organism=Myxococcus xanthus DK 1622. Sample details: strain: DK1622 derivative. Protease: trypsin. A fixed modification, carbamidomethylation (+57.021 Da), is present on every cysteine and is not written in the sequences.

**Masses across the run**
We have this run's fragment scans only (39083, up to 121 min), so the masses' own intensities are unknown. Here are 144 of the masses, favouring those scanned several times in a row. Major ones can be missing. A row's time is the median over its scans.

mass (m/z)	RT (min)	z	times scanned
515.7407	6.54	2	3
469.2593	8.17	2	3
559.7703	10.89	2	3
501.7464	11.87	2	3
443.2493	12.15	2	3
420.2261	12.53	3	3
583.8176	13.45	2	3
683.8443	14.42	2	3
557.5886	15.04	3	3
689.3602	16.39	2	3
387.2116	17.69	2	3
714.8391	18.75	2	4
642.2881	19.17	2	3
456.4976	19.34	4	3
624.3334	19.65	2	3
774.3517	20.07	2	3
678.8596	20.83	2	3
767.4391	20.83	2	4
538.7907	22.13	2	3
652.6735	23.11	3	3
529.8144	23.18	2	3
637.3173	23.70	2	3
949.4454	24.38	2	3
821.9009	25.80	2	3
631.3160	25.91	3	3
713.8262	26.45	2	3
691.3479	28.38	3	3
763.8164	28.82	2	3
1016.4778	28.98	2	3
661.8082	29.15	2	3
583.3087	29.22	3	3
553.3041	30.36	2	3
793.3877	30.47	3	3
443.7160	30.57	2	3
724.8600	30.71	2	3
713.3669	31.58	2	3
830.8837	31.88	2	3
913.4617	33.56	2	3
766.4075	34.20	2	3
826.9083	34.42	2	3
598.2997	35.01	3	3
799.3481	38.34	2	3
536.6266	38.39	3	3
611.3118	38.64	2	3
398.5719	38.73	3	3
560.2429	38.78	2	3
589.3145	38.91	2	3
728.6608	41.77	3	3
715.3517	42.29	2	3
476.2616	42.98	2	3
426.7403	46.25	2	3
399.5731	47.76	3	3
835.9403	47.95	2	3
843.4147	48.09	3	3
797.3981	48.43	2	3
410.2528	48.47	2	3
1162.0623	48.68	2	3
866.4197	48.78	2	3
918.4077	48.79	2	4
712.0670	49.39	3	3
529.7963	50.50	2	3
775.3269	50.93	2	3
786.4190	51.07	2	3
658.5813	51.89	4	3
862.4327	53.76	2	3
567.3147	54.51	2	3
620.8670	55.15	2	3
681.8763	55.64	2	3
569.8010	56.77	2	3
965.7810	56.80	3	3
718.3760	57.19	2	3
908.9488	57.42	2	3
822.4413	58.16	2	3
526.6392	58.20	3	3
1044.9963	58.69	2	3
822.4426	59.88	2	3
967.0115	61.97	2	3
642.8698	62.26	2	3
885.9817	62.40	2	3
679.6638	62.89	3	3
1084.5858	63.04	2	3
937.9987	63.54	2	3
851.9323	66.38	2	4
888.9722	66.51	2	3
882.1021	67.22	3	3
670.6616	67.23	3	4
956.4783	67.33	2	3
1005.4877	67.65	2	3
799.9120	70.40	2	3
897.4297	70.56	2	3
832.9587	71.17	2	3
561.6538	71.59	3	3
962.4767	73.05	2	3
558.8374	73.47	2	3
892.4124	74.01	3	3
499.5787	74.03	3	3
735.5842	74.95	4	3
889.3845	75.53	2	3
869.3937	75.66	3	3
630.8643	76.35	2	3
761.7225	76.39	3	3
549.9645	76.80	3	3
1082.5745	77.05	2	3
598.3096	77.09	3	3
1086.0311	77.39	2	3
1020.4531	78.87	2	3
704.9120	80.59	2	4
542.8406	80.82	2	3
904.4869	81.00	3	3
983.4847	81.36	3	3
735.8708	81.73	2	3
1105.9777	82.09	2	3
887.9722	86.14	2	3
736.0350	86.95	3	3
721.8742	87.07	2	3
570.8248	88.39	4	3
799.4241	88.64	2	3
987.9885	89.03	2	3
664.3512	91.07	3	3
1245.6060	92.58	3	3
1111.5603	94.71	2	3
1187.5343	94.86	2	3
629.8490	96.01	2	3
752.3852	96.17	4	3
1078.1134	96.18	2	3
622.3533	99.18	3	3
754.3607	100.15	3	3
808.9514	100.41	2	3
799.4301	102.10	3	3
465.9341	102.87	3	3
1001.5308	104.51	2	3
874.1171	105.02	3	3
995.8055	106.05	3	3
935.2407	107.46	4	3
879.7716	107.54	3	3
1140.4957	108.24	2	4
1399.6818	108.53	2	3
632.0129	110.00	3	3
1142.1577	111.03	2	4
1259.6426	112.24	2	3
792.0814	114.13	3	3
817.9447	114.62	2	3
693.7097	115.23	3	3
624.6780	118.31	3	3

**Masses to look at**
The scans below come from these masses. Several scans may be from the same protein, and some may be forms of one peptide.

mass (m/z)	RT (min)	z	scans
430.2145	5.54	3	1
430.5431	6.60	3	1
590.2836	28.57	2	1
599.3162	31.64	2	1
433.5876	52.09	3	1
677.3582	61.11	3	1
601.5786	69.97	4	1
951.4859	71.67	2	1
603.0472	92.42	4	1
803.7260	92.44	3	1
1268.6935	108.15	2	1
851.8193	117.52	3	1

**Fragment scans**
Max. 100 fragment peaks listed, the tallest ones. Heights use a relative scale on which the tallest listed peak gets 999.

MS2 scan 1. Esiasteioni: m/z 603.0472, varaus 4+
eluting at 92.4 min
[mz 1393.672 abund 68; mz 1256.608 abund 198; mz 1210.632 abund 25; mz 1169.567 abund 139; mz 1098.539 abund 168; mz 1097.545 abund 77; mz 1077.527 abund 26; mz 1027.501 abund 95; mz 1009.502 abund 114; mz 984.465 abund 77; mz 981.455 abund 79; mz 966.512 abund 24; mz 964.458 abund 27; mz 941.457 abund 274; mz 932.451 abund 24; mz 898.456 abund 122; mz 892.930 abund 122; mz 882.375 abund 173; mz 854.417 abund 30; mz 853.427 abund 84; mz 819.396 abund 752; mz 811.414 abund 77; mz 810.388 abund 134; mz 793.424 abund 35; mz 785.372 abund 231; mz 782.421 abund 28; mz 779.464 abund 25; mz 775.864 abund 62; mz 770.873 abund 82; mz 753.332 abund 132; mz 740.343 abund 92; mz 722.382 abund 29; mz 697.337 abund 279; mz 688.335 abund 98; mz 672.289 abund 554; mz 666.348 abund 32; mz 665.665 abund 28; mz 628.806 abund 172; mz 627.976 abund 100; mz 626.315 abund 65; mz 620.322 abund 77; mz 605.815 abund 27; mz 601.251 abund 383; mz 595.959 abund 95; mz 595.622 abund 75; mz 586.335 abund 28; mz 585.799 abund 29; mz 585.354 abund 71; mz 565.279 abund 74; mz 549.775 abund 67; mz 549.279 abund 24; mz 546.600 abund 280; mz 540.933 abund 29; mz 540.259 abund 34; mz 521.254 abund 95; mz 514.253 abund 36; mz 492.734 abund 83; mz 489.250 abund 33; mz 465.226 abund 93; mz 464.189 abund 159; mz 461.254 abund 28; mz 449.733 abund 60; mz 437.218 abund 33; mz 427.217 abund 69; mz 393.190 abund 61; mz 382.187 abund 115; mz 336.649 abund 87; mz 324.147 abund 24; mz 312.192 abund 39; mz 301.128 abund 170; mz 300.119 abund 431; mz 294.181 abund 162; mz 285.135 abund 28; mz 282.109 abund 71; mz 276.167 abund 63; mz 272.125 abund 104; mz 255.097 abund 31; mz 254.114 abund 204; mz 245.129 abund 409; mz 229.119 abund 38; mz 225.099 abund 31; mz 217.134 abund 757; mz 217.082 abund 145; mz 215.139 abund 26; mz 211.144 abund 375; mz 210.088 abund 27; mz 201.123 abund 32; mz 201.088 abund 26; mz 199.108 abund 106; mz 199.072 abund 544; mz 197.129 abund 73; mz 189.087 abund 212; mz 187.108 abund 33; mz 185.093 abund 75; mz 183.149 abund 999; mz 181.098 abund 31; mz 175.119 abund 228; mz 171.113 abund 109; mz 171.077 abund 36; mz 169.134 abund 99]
Best candidate: DTTPLPFPFHSAAELLAHCER
Certainty: very strong
From: L-serine dehydratase (sdaA, Q1CZ56)
Peak identities: 171.113 [TP-28 internal], 175.119 [y1], 181.098 [TP-18 internal], 183.149 [PL-28 internal], 189.087 [a2], 199.072 [b2-18], 199.108 [TP internal], 201.088 [y4^3], 211.144 [PL internal], 217.082 [b2], 217.134 [PF-28 internal], 225.099 [HS internal], 245.129 [PF internal], 254.114 [AAE-18 internal], 272.125 [AAE internal], 285.135 [FH internal], 294.181 [TPL-18 internal], 300.119 [b3-18], 301.128 [y4^2], 312.192 [TPL internal], 336.649 [y5^2], 382.187 [PFH internal], 393.190 [y6^2], 449.733 [y7^2], 464.189 [y3], 465.226 [y12^3], 489.250 [PFPF internal], 514.253 [y8^2], 540.259 [PFHSA internal], 546.600 [y14^3], 549.775 [y9^2], 595.622 [y15^3], 595.959 [y15^3+i], 601.251 [y4], 627.976 [y16^3], 628.806 [y11^2], 665.665 [y17^3], 672.289 [y5], 688.335 [y12-18^2], 697.337 [y12^2], 770.873 [y13^2], 785.372 [y6], 810.388 [y14-18^2], 819.396 [y14^2], 892.930 [y15^2], 898.456 [y7], 932.451 [y16-18^2], 941.457 [y16^2], 1027.501 [y8], 1098.539 [y9], 1169.567 [y10], 1256.608 [y11], 1393.672 [y12]

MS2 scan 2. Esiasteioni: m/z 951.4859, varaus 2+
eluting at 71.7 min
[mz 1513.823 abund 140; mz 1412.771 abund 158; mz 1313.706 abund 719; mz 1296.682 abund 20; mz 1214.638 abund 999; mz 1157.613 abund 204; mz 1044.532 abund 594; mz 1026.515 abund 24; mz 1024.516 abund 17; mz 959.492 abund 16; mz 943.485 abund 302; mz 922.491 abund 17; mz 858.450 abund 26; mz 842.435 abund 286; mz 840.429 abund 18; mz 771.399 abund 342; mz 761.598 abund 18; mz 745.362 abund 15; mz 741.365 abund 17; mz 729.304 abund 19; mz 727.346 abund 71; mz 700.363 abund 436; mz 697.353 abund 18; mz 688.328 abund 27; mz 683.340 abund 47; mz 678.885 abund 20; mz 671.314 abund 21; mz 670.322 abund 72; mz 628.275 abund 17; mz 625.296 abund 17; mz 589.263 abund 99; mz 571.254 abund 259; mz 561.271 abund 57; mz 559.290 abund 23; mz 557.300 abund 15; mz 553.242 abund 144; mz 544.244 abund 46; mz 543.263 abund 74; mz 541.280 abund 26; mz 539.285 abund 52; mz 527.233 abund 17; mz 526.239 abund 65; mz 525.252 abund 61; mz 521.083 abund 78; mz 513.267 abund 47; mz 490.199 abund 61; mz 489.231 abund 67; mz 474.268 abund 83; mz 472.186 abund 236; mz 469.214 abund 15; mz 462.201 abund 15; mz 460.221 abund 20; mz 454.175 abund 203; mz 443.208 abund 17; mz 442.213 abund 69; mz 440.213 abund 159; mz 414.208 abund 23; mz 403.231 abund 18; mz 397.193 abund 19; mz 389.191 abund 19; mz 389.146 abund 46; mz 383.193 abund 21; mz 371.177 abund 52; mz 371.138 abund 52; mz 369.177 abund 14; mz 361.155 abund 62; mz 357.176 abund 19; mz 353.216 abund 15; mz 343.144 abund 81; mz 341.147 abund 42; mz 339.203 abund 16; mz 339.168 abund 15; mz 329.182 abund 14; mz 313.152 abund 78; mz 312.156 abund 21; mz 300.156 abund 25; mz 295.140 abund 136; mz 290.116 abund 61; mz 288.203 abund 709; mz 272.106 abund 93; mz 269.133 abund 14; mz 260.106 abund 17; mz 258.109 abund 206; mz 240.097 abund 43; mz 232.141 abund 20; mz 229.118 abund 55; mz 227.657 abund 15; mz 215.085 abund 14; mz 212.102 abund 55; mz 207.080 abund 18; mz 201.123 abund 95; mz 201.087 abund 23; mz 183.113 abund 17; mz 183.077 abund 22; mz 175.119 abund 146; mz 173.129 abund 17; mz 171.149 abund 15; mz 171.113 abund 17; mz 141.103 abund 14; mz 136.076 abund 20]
Best candidate: EAGMTVVGLTTAAPEADLR
Certainty: very strong
From: Beta-phosphoglucomutase (MXAN_2697, Q1D8V9)
Peak identities: 171.113 [GL internal], 173.129 [TV-28 internal], 175.119 [y1], 183.077 [b2-18], 183.113 [TV-18 internal], 201.087 [b2], 201.123 [TV internal], 229.118 [DL internal], 240.097 [b3-18], 258.109 [b3], 260.106 [AGM internal], 272.106 [GMT-18 internal], 288.203 [y2], 290.116 [GMT internal], 300.156 [ADL internal], 361.155 [a4], 369.177 [AAPE internal], 371.138 [b4-18], 389.146 [b4], 403.231 [y3], 462.201 [a5], 472.186 [b5-18], 474.268 [y4], 490.199 [b5], 561.271 [a6], 571.254 [b6-18], 589.263 [b6], 670.322 [b7-18], 683.340 [y6-17], 688.328 [b7], 700.363 [y6], 727.346 [b8-18], 745.362 [b8], 771.399 [y7], 840.429 [b9-18], 842.435 [y8], 943.485 [y9], 959.492 [b10], 1026.515 [y10-18], 1044.532 [y10], 1157.613 [y11], 1214.638 [y12], 1296.682 [y13-17], 1313.706 [y13], 1412.771 [y14], 1513.823 [y15]

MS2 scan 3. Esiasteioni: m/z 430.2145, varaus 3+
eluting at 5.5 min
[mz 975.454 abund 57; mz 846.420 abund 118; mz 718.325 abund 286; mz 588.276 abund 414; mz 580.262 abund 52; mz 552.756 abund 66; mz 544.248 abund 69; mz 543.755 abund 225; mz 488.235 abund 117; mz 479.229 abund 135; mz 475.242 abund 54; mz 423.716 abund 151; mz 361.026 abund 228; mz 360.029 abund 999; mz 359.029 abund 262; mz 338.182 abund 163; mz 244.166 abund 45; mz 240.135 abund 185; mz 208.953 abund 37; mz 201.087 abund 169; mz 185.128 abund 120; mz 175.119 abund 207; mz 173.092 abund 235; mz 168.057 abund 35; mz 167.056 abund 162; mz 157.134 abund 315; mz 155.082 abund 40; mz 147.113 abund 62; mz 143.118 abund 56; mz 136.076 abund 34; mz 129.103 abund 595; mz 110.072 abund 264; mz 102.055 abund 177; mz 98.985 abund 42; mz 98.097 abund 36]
Best candidate: IAEEKENHYR
Certainty: very strong
From: Beta-phosphoglucomutase (MXAN_2697, Q1D8V9)
Peak identities: 102.055 [Imm-E], 110.072 [Imm-H], 136.076 [Imm-Y], 157.134 [a2], 173.092 [AE-28 internal], 175.119 [y1], 185.128 [b2], 201.087 [AE internal], 338.182 [y2], 423.716 [y6^2], 475.242 [y3], 479.229 [y7-18^2], 488.235 [y7^2], 543.755 [y8-18^2], 544.248 [y8-17^2], 552.756 [y8^2], 588.276 [y9^2], 718.325 [y5], 846.420 [y6], 975.454 [y7]

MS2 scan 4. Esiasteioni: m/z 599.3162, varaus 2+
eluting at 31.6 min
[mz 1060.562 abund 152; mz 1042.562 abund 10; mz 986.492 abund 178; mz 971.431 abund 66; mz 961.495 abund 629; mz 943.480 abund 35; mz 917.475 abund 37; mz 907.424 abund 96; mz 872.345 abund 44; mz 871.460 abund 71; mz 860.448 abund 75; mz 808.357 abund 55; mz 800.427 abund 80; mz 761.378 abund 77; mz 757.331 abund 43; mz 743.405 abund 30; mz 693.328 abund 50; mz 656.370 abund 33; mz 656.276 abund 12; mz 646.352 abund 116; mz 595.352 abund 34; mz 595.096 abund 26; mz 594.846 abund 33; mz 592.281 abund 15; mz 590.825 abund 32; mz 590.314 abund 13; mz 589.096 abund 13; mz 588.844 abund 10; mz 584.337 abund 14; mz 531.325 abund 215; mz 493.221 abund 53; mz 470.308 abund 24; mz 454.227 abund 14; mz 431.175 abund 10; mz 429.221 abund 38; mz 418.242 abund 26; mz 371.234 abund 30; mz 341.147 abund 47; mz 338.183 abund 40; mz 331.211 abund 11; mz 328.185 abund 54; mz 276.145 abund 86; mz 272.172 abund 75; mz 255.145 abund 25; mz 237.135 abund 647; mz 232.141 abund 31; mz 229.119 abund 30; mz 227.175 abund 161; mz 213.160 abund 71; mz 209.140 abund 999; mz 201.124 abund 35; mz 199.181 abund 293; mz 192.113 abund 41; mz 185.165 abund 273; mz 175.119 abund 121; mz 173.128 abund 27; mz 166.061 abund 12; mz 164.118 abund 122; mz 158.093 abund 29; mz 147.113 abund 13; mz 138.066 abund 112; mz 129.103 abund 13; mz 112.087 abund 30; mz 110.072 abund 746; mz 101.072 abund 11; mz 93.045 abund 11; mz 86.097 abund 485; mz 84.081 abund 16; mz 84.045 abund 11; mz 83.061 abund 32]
Best candidate: none found

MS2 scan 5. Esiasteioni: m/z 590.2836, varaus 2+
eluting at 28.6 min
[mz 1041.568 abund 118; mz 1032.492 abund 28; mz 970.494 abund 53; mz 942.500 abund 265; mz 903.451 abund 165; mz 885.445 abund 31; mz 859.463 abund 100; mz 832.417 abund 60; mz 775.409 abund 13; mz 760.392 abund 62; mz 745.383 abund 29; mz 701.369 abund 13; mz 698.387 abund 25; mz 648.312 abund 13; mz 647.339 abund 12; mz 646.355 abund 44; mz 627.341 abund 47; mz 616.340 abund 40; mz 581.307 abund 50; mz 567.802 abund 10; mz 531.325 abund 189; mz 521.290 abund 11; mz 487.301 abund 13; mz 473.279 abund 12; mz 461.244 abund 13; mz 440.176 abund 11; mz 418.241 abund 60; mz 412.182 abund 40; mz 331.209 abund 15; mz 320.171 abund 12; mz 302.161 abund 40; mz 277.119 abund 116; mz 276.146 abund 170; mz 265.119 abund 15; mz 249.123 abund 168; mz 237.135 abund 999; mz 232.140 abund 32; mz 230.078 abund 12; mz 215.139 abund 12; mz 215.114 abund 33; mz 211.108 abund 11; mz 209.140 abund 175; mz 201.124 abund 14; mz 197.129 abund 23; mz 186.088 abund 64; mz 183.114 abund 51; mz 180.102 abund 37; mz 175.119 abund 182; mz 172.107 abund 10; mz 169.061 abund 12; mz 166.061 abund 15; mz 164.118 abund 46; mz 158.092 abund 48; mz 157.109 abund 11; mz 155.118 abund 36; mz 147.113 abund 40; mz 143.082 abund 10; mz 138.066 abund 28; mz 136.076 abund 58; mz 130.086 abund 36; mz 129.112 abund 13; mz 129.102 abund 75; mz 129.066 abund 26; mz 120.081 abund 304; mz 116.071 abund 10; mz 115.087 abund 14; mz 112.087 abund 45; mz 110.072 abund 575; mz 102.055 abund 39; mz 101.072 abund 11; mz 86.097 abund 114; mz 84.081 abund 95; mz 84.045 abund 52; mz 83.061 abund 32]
Best candidate: FEASEEQALR
Certainty: very strong
From: ACP synthase (MXAN_4885, Q1D2T1)
Peak identities: 84.045 [Imm-E-18], 86.097 [Imm-L/I], 101.072 [Imm-Q], 102.055 [Imm-E], 112.087 [Imm-R-17], 120.081 [Imm-F], 129.112 [Imm-R], 157.109 [y1-18], 158.092 [y1-17], 175.119 [y1], 249.123 [a2], 277.119 [b2], 487.301 [y4], 616.340 [y5], 745.383 [y6], 832.417 [y7], 885.445 [y8-18], 903.451 [y8], 1032.492 [y9]

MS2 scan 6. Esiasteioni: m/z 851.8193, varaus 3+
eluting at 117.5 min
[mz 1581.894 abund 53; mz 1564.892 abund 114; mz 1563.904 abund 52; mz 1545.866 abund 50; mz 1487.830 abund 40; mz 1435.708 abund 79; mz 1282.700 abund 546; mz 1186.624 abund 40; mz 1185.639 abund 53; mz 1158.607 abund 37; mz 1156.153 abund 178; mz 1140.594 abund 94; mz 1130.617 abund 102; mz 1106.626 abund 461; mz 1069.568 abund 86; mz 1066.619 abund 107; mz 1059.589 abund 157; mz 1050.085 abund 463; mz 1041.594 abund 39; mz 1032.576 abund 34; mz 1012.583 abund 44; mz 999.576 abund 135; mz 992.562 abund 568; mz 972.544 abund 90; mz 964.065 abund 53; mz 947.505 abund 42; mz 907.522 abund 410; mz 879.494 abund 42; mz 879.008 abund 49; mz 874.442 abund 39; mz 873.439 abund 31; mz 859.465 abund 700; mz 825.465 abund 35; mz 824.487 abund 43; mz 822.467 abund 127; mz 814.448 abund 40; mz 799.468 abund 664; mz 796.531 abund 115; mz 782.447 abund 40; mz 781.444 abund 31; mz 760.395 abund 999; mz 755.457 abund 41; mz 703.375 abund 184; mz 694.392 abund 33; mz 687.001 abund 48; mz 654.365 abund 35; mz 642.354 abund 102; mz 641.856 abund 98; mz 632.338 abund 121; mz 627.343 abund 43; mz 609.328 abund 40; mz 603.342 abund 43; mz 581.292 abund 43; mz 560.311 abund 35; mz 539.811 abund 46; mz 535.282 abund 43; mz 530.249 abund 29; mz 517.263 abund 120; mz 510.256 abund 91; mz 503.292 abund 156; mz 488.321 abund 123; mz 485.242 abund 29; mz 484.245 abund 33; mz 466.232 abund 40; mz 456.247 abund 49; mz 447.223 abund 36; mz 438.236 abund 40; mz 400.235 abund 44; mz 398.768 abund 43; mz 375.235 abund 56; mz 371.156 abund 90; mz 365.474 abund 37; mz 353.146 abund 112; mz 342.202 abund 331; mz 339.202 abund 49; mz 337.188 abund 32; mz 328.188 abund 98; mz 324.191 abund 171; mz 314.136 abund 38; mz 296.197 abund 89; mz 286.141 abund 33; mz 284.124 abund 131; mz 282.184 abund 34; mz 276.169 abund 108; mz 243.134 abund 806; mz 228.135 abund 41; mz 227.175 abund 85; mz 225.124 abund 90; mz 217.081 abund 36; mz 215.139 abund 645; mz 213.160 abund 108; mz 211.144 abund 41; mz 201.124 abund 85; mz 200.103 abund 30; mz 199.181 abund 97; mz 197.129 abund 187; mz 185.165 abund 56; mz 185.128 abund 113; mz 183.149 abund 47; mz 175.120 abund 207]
Best candidate: ELVLDGLGIRPLFASIVGAEQVTR
Certainty: moderate
Not ruled out: ELVLDGLGLRPLFASIVGAEQVTR, very weak
Leucine and isoleucine cannot be told apart here.
From: Beta-phosphoglucomutase (MXAN_2697, Q1D8V9)
Peak identities (first sequence): 175.120 [y1], 183.149 [PL-28 internal], 185.165 [LV-28 internal], 201.124 [SI internal], 211.144 [PL internal], 213.160 [LV internal], 215.139 [a2], 225.124 [b2-18], 228.135 [QV internal], 243.134 [b2], 276.169 [y2], 286.141 [LDG internal], 324.191 [b3-18], 328.188 [VLD internal], 342.202 [b3], 375.235 [y3], 503.292 [y4], 609.328 [b6-18], 627.343 [b6], 632.338 [y5], 703.375 [y6], 760.395 [y7], 782.447 [b15-18^2], 822.467 [y15^2], 859.465 [y8], 879.008 [y16^2], 907.522 [y17^2], 964.065 [y18^2], 972.544 [y9], 992.562 [y19^2], 1050.085 [y20^2], 1059.589 [y10], 1066.619 [b10], 1106.626 [y21^2], 1130.617 [y11], 1156.153 [y22^2], 1487.830 [y14], 1563.904 [b15-18], 1564.892 [b15-17], 1581.894 [b15]
Probable second peptide in the scan: IAFDLPDTLTAIPGESLPVDITVR/3 at m/z 851.80, with 185.128 [b2], 447.223 [b4], 488.321 [y4], 560.311 [b5], 799.468 [y7], 873.439 [b8], 1158.607 [b11], 1282.700 [y12]

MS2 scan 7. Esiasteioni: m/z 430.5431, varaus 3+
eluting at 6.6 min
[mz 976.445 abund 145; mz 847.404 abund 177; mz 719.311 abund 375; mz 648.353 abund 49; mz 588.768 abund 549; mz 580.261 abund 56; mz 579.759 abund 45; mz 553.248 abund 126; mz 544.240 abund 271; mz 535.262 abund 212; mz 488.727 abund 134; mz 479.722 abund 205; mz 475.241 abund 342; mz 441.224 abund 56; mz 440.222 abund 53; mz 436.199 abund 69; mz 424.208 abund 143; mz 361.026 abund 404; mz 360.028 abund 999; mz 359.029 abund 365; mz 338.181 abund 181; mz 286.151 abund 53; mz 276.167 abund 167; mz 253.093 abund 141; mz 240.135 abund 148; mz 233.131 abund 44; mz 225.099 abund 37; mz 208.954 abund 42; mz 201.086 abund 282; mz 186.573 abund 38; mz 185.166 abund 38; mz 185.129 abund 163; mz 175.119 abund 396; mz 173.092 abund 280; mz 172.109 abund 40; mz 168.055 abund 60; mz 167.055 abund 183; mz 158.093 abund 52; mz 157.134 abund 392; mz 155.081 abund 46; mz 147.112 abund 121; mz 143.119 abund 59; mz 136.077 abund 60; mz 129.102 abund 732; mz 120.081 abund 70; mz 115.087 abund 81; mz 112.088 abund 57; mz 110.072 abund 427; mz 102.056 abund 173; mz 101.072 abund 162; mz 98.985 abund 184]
Against scan 3, the neutral mass is about 0.99 Da heavier. Recurring here: that scan's b2, y1, y2 and y3. Shifted by that mass, divided by the ion's charge: scan 3's y5 to 719.311, y6 to 847.404, y6^2 to 424.208, y7 to 976.445, y7^2 to 488.727.
Best candidate: IAEEKEN(+0.98)HYR
Certainty: very strong
From: Beta-phosphoglucomutase (MXAN_2697, Q1D8V9)
Peak identities: 102.056 [Imm-E], 110.072 [Imm-H], 112.088 [Imm-R-17], 136.077 [Imm-Y], 157.134 [a2], 158.093 [y1-17], 173.092 [AE-28 internal], 175.119 [y1], 185.129 [b2], 201.086 [AE internal], 225.099 [N(+0.98)H-28 internal], 253.093 [N(+0.98)H internal], 338.181 [y2], 424.208 [y6^2], 475.241 [y3], 479.722 [y7-18^2], 488.727 [y7^2], 544.240 [y8-18^2], 553.248 [y8^2], 579.759 [y9-18^2], 580.261 [y9-17^2], 588.768 [y9^2], 719.311 [y5], 847.404 [y6], 976.445 [y7]

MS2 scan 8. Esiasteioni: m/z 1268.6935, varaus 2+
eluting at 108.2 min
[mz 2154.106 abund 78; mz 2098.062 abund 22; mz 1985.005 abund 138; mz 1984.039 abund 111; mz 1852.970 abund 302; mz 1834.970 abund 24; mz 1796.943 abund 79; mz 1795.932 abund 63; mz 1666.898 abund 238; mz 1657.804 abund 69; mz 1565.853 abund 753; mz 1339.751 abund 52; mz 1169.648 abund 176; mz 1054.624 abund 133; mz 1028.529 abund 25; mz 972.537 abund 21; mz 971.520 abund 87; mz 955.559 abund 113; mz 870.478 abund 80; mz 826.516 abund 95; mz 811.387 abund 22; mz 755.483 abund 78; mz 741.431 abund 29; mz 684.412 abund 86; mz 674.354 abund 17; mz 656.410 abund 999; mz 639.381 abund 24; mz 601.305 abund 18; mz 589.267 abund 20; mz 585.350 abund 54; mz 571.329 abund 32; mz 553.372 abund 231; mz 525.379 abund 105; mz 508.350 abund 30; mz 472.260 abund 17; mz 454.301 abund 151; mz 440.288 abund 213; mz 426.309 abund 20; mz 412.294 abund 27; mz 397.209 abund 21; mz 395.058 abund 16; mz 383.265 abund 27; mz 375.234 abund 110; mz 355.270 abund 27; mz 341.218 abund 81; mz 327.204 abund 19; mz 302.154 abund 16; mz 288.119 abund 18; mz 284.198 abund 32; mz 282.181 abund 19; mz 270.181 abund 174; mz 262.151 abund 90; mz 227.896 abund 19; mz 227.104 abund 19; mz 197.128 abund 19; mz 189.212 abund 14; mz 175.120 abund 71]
Best candidate: AVVLGLMGETPEAVDVEAVPAIISR
Certainty: very strong
From: L-serine dehydratase (sdaA, Q1CZ56)
Peak identities: 175.120 [y1], 197.128 [VP internal], 227.104 [PE internal], 262.151 [y2], 270.181 [b3], 282.181 [PAI internal], 284.198 [LGL internal], 288.119 [GET internal], 302.154 [GLM internal], 355.270 [a4], 375.234 [y3], 383.265 [b4], 397.209 [PEAV internal], 412.294 [a5], 440.288 [b5], 525.379 [a6], 553.372 [b6], 639.381 [y6-17], 656.410 [y6], 684.412 [b7], 741.431 [b8], 755.483 [y7], 826.516 [y8], 870.478 [b9], 955.559 [y9], 971.520 [b10], 1054.624 [y10], 1169.648 [y11], 1339.751 [y13], 1565.853 [y15], 1666.898 [y16], 1795.932 [y17], 1796.943 [y17+i], 1834.970 [y18-18], 1852.970 [y18], 2154.106 [y21]

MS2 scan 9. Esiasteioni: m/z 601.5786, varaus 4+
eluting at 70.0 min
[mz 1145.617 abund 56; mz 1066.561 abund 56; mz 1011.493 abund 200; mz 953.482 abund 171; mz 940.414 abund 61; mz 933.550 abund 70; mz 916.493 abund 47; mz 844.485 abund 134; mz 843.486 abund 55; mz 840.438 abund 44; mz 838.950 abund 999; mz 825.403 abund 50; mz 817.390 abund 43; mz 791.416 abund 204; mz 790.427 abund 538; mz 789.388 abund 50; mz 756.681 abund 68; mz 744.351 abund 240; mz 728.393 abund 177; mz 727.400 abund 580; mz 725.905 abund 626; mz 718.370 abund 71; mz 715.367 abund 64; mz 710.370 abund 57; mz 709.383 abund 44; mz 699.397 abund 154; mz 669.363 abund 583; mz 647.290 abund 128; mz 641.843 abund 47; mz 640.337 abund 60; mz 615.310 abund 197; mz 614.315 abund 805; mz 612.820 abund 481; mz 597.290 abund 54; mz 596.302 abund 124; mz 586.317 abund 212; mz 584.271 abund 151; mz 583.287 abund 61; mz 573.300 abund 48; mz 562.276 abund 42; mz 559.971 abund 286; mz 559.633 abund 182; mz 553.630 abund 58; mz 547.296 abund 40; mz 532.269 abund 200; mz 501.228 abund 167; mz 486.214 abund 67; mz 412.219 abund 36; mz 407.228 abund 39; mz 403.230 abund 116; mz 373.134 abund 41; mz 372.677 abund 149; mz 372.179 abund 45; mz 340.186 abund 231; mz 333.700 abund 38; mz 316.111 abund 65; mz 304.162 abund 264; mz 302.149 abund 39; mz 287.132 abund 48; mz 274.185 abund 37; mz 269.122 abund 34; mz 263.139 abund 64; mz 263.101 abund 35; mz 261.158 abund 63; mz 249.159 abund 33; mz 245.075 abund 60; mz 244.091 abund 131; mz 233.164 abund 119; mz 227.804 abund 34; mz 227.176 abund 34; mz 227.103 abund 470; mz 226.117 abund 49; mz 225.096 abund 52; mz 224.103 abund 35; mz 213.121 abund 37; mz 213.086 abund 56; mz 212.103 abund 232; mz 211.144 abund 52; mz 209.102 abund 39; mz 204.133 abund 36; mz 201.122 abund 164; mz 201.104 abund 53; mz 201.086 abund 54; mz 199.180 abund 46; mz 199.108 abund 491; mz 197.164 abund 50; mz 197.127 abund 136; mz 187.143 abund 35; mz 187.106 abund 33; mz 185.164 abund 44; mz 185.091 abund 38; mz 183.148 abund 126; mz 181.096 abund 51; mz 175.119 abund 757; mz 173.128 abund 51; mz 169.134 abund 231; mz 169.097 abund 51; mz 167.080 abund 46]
Best candidate: KNEEIIPELLGRPVAPDEVER
Certainty: very strong
From: Beta-phosphoglucomutase (MXAN_2697, Q1D8V9)
Peak identities: 169.097 [AP internal], 169.134 [PV-28 internal], 175.119 [y1], 183.148 [IP-28 internal], 185.091 [PD-28 internal], 197.127 [PV internal], 199.108 [PE-28 internal], 199.180 [II-28 internal], 211.144 [IP internal], 213.086 [PD internal], 226.117 [b2-17], 227.103 [PE internal], 227.176 [II internal], 244.091 [NE internal], 245.075 [DE internal], 287.132 [y2-17], 304.162 [y2], 340.186 [IPE internal], 372.179 [EEI internal], 372.677 [y6^2], 373.134 [NEE internal], 403.230 [y3], 501.228 [b4], 532.269 [y4], 559.633 [y15^3], 559.971 [y15^3+i], 586.317 [a5], 596.302 [b5-18], 597.290 [b5-17], 612.820 [y11^2], 614.315 [b5], 647.290 [y5], 669.363 [y12^2], 709.383 [b6-18], 710.370 [b6-17], 725.905 [y13^2], 727.400 [b6], 744.351 [y6], 790.427 [y14^2], 838.950 [y15^2], 953.482 [b8], 1011.493 [y9], 1066.561 [b9]

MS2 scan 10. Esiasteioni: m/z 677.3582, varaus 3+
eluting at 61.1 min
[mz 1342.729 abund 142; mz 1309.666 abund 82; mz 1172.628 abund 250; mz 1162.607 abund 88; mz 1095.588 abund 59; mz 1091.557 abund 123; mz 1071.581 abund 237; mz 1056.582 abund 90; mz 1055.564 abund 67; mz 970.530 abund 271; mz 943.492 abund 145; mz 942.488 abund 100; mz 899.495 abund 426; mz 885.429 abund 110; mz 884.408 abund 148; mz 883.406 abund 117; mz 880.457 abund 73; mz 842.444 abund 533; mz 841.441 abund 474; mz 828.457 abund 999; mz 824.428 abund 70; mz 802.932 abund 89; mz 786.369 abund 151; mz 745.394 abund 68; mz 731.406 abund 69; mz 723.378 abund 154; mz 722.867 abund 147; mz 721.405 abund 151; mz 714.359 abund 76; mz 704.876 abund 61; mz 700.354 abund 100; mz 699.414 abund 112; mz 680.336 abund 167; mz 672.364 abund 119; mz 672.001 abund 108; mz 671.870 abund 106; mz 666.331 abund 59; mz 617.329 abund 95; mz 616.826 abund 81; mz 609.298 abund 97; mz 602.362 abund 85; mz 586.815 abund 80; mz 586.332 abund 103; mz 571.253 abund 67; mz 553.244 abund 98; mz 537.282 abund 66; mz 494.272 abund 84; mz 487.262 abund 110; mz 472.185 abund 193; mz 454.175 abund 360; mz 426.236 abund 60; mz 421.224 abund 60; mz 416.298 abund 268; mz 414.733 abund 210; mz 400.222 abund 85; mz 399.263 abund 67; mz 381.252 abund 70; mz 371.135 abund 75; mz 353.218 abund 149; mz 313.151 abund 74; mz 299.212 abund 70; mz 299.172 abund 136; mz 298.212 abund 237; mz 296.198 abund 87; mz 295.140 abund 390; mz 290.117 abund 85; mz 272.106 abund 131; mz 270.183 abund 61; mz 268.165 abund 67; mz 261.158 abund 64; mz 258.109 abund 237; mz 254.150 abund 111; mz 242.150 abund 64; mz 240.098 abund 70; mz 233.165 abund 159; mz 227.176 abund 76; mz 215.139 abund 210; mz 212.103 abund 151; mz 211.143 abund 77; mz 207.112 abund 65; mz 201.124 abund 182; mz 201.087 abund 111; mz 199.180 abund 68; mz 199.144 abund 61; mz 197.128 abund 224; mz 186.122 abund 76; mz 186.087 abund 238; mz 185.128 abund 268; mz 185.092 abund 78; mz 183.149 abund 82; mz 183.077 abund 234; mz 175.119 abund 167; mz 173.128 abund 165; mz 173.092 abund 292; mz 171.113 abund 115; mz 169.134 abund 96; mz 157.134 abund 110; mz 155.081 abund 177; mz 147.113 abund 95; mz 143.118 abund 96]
Against scan 2, the neutral mass is about 128.10 Da heavier. Recurring here: scan 2's b2 and b3. Shifted by that mass: scan 2's y2 to 416.298 (y3 here), y4 to 602.362 (y5 here), y6 to 828.457 (y7 here), y7 to 899.495 (y8 here), y8 to 970.530 (y9 here).
Best candidate: EAGMTVVGLTTAAPEADLRK
Certainty: very strong
From: Beta-phosphoglucomutase (MXAN_2697, Q1D8V9)
Peak identities: 147.113 [y1], 173.092 [a2], 183.077 [b2-18], 201.087 [b2], 240.098 [b3-18], 258.109 [b3], 270.183 [VGL internal], 272.106 [GMT-18 internal], 290.117 [GMT internal], 371.135 [b4-18], 414.733 [y7^2], 416.298 [y3], 472.185 [b5-18], 571.253 [b6-18], 586.815 [y11^2], 602.362 [y5], 671.870 [y13^2], 721.405 [y14^2], 731.406 [y6], 828.457 [y7], 899.495 [y8], 942.488 [b19^2], 970.530 [y9], 1071.581 [y10], 1172.628 [y11], 1342.729 [y13]

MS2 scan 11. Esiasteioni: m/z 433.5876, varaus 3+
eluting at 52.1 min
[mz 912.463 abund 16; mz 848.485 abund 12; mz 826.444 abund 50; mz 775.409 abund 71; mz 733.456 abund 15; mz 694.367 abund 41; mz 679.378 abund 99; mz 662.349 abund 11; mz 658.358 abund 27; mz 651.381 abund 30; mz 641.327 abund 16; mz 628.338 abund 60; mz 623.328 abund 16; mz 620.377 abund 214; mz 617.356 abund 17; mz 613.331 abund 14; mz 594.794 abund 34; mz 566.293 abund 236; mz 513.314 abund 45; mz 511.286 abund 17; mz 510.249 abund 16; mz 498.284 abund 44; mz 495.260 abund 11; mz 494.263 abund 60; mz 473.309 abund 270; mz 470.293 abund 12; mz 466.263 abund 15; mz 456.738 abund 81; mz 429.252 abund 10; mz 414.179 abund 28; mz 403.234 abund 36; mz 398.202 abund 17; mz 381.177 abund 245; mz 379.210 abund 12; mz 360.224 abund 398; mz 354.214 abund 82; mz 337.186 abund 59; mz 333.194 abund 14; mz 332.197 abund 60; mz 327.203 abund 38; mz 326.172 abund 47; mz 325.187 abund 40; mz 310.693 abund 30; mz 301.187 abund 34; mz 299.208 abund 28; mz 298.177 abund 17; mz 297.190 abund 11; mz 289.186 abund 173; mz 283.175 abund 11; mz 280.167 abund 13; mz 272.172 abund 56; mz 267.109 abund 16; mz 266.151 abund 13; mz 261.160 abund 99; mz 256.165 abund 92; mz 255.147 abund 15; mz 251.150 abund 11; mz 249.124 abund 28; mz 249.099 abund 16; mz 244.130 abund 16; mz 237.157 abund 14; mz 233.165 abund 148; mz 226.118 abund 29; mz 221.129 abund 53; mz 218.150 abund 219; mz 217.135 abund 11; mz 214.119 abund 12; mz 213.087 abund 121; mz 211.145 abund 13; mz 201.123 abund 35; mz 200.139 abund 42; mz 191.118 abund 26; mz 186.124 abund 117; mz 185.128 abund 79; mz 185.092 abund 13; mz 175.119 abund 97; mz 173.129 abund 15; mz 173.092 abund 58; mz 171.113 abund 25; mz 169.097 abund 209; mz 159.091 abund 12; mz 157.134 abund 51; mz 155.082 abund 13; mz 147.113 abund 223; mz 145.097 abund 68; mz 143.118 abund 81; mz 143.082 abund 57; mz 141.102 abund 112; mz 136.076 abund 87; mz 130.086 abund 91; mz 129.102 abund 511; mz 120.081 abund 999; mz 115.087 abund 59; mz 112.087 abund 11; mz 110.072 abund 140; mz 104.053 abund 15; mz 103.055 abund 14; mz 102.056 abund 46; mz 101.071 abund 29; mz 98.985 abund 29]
Best candidate: GKPAPDIFLAAAK
Certainty: very strong
From: Beta-phosphoglucomutase (MXAN_2697, Q1D8V9)
Peak identities: 115.087 [AA-28 internal], 120.081 [Imm-F], 129.102 [y1-18], 130.086 [y1-17], 143.082 [AA internal], 145.097 [y3^2], 147.113 [y1], 157.134 [LA-28 internal], 169.097 [b2-17], 185.092 [PD-28 internal], 185.128 [LA internal], 186.124 [b2], 200.139 [y2-18], 201.123 [y2-17], 213.087 [PD internal], 214.119 [AAA internal], 218.150 [y2], 237.157 [y5^2], 256.165 [LAA internal], 266.151 [b3-17], 283.175 [b3], 289.186 [y3], 297.190 [KPA internal], 310.693 [y6^2], 326.172 [PDI internal], 327.203 [LAAA internal], 332.197 [FLA internal], 337.186 [b4-17], 354.214 [b4], 360.224 [y4], 381.177 [PAPD internal], 403.234 [FLAA internal], 473.309 [y5], 494.263 [PAPDI internal], 566.293 [b6], 620.377 [y6], 641.327 [PAPDIF internal], 651.381 [a7], 662.349 [b7-17], 679.378 [b7], 733.456 [y7], 826.444 [b8], 848.485 [y8]
Probable second peptide in the scan: IFEHFDQLPR/3 at m/z 434.56, with 175.119 [y1], 261.160 [b2], 272.172 [y2], 513.314 [y4], 628.338 [y5], 775.409 [y6], 912.463 [y7]

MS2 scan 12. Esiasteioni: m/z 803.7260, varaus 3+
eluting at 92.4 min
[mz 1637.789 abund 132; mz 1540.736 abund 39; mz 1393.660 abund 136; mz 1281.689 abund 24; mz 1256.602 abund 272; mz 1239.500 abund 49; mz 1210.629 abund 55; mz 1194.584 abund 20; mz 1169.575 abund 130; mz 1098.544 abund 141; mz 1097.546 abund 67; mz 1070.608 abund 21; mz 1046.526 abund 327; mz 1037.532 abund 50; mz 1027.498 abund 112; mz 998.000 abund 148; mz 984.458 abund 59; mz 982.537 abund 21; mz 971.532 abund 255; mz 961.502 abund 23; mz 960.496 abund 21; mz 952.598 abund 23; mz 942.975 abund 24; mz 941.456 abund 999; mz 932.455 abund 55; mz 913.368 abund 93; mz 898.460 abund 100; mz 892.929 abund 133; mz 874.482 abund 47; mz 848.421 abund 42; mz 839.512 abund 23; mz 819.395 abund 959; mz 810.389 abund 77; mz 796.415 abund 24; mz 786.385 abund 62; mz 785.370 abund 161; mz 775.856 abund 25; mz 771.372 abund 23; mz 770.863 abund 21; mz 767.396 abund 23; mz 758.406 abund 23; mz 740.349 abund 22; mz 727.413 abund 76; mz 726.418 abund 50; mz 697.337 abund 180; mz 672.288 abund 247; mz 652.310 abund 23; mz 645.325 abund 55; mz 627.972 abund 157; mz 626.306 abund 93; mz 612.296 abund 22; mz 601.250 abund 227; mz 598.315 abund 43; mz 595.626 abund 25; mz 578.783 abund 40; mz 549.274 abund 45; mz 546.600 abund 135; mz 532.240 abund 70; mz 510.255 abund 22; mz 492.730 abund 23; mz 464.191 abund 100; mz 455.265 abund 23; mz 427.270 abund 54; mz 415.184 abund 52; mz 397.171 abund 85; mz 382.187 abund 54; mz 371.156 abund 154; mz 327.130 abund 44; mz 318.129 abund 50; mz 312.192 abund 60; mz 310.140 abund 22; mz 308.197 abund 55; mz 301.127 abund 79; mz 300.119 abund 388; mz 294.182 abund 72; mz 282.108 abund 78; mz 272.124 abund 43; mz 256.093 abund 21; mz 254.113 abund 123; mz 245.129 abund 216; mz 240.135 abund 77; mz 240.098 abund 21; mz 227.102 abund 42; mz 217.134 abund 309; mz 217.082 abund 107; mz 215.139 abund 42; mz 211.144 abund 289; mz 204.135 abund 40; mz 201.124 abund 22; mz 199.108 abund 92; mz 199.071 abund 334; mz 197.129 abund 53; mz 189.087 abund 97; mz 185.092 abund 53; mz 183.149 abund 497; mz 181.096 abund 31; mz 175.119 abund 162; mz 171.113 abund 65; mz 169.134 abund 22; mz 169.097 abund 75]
Same neutral mass as scan 1, at another charge and at about the same time. Recurring here: that scan's y10, y11, y12, y12^2, y13^2, y14^2, y15^2 and y16^2.
Best candidate: DTTPLPFPFHSAAELLAHCER
Certainty: very strong
From: L-serine dehydratase (sdaA, Q1CZ56)
Peak identities: 171.113 [TP-28 internal], 175.119 [y1], 181.096 [TP-18 internal], 183.149 [PL-28 internal], 189.087 [a2], 199.071 [b2-18], 199.108 [TP internal], 211.144 [PL internal], 217.082 [b2], 217.134 [PF-28 internal], 245.129 [PF internal], 254.113 [AAE-18 internal], 272.124 [AAE internal], 294.182 [TPL-18 internal], 300.119 [b3-18], 301.127 [y4^2], 308.197 [PLP internal], 312.192 [TPL internal], 318.129 [b3], 382.187 [PFH internal], 397.171 [b4-18], 415.184 [b4], 455.265 [PLPF internal], 464.191 [y3], 510.255 [b5-18], 601.250 [y4], 626.306 [PFPFH internal], 672.288 [y5], 697.337 [y12^2], 770.863 [y13^2], 785.370 [y6], 810.389 [y14-18^2], 819.395 [y14^2], 892.929 [y15^2], 898.460 [y7], 932.455 [y16-18^2], 941.456 [y16^2], 998.000 [y17^2], 1027.498 [y8], 1037.532 [y18-18^2], 1046.526 [y18^2], 1098.544 [y9], 1169.575 [y10], 1256.602 [y11], 1393.660 [y12], 1540.736 [y13], 1637.789 [y14]

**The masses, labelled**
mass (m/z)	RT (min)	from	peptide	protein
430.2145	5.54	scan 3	IAEEKENHYR	Beta-phosphoglucomutase (Q1D8V9)
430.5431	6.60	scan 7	IAEEKEN(+0.98)HYR	Beta-phosphoglucomutase (Q1D8V9)
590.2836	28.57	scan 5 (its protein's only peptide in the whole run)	FEASEEQALR	ACP synthase (Q1D2T1) (rests on one peptide)
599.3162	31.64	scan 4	unlabelled	-
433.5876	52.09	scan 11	GKPAPDIFLAAAK	Beta-phosphoglucomutase (Q1D8V9)
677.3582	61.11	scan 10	EAGMTVVGLTTAAPEADLRK	Beta-phosphoglucomutase (Q1D8V9)
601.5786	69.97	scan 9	KNEEIIPELLGRPVAPDEVER	Beta-phosphoglucomutase (Q1D8V9)
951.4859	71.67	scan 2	EAGMTVVGLTTAAPEADLR	Beta-phosphoglucomutase (Q1D8V9)
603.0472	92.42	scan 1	DTTPLPFPFHSAAELLAHCER	sdaA
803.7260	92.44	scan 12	DTTPLPFPFHSAAELLAHCER	sdaA
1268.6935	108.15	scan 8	AVVLGLMGETPEAVDVEAVPAIISR	sdaA
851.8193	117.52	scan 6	ELVLDGLGIRPLFASIVGAEQVTR (I or L uncertain)	Beta-phosphoglucomutase (Q1D8V9)

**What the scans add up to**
- Scans 1, 8 and 12: 2 peptides of L-serine dehydratase (sdaA, Q1CZ56). These scans cover residues 66-90 and 169-189 of its 471 residues.
- Scans 2, 3, 6, 7, 9, 10 and 11: 6 peptides of Beta-phosphoglucomutase (MXAN_2697, Q1D8V9). These scans cover residues 54-84, 123-159 and 183-202 of its 229 residues.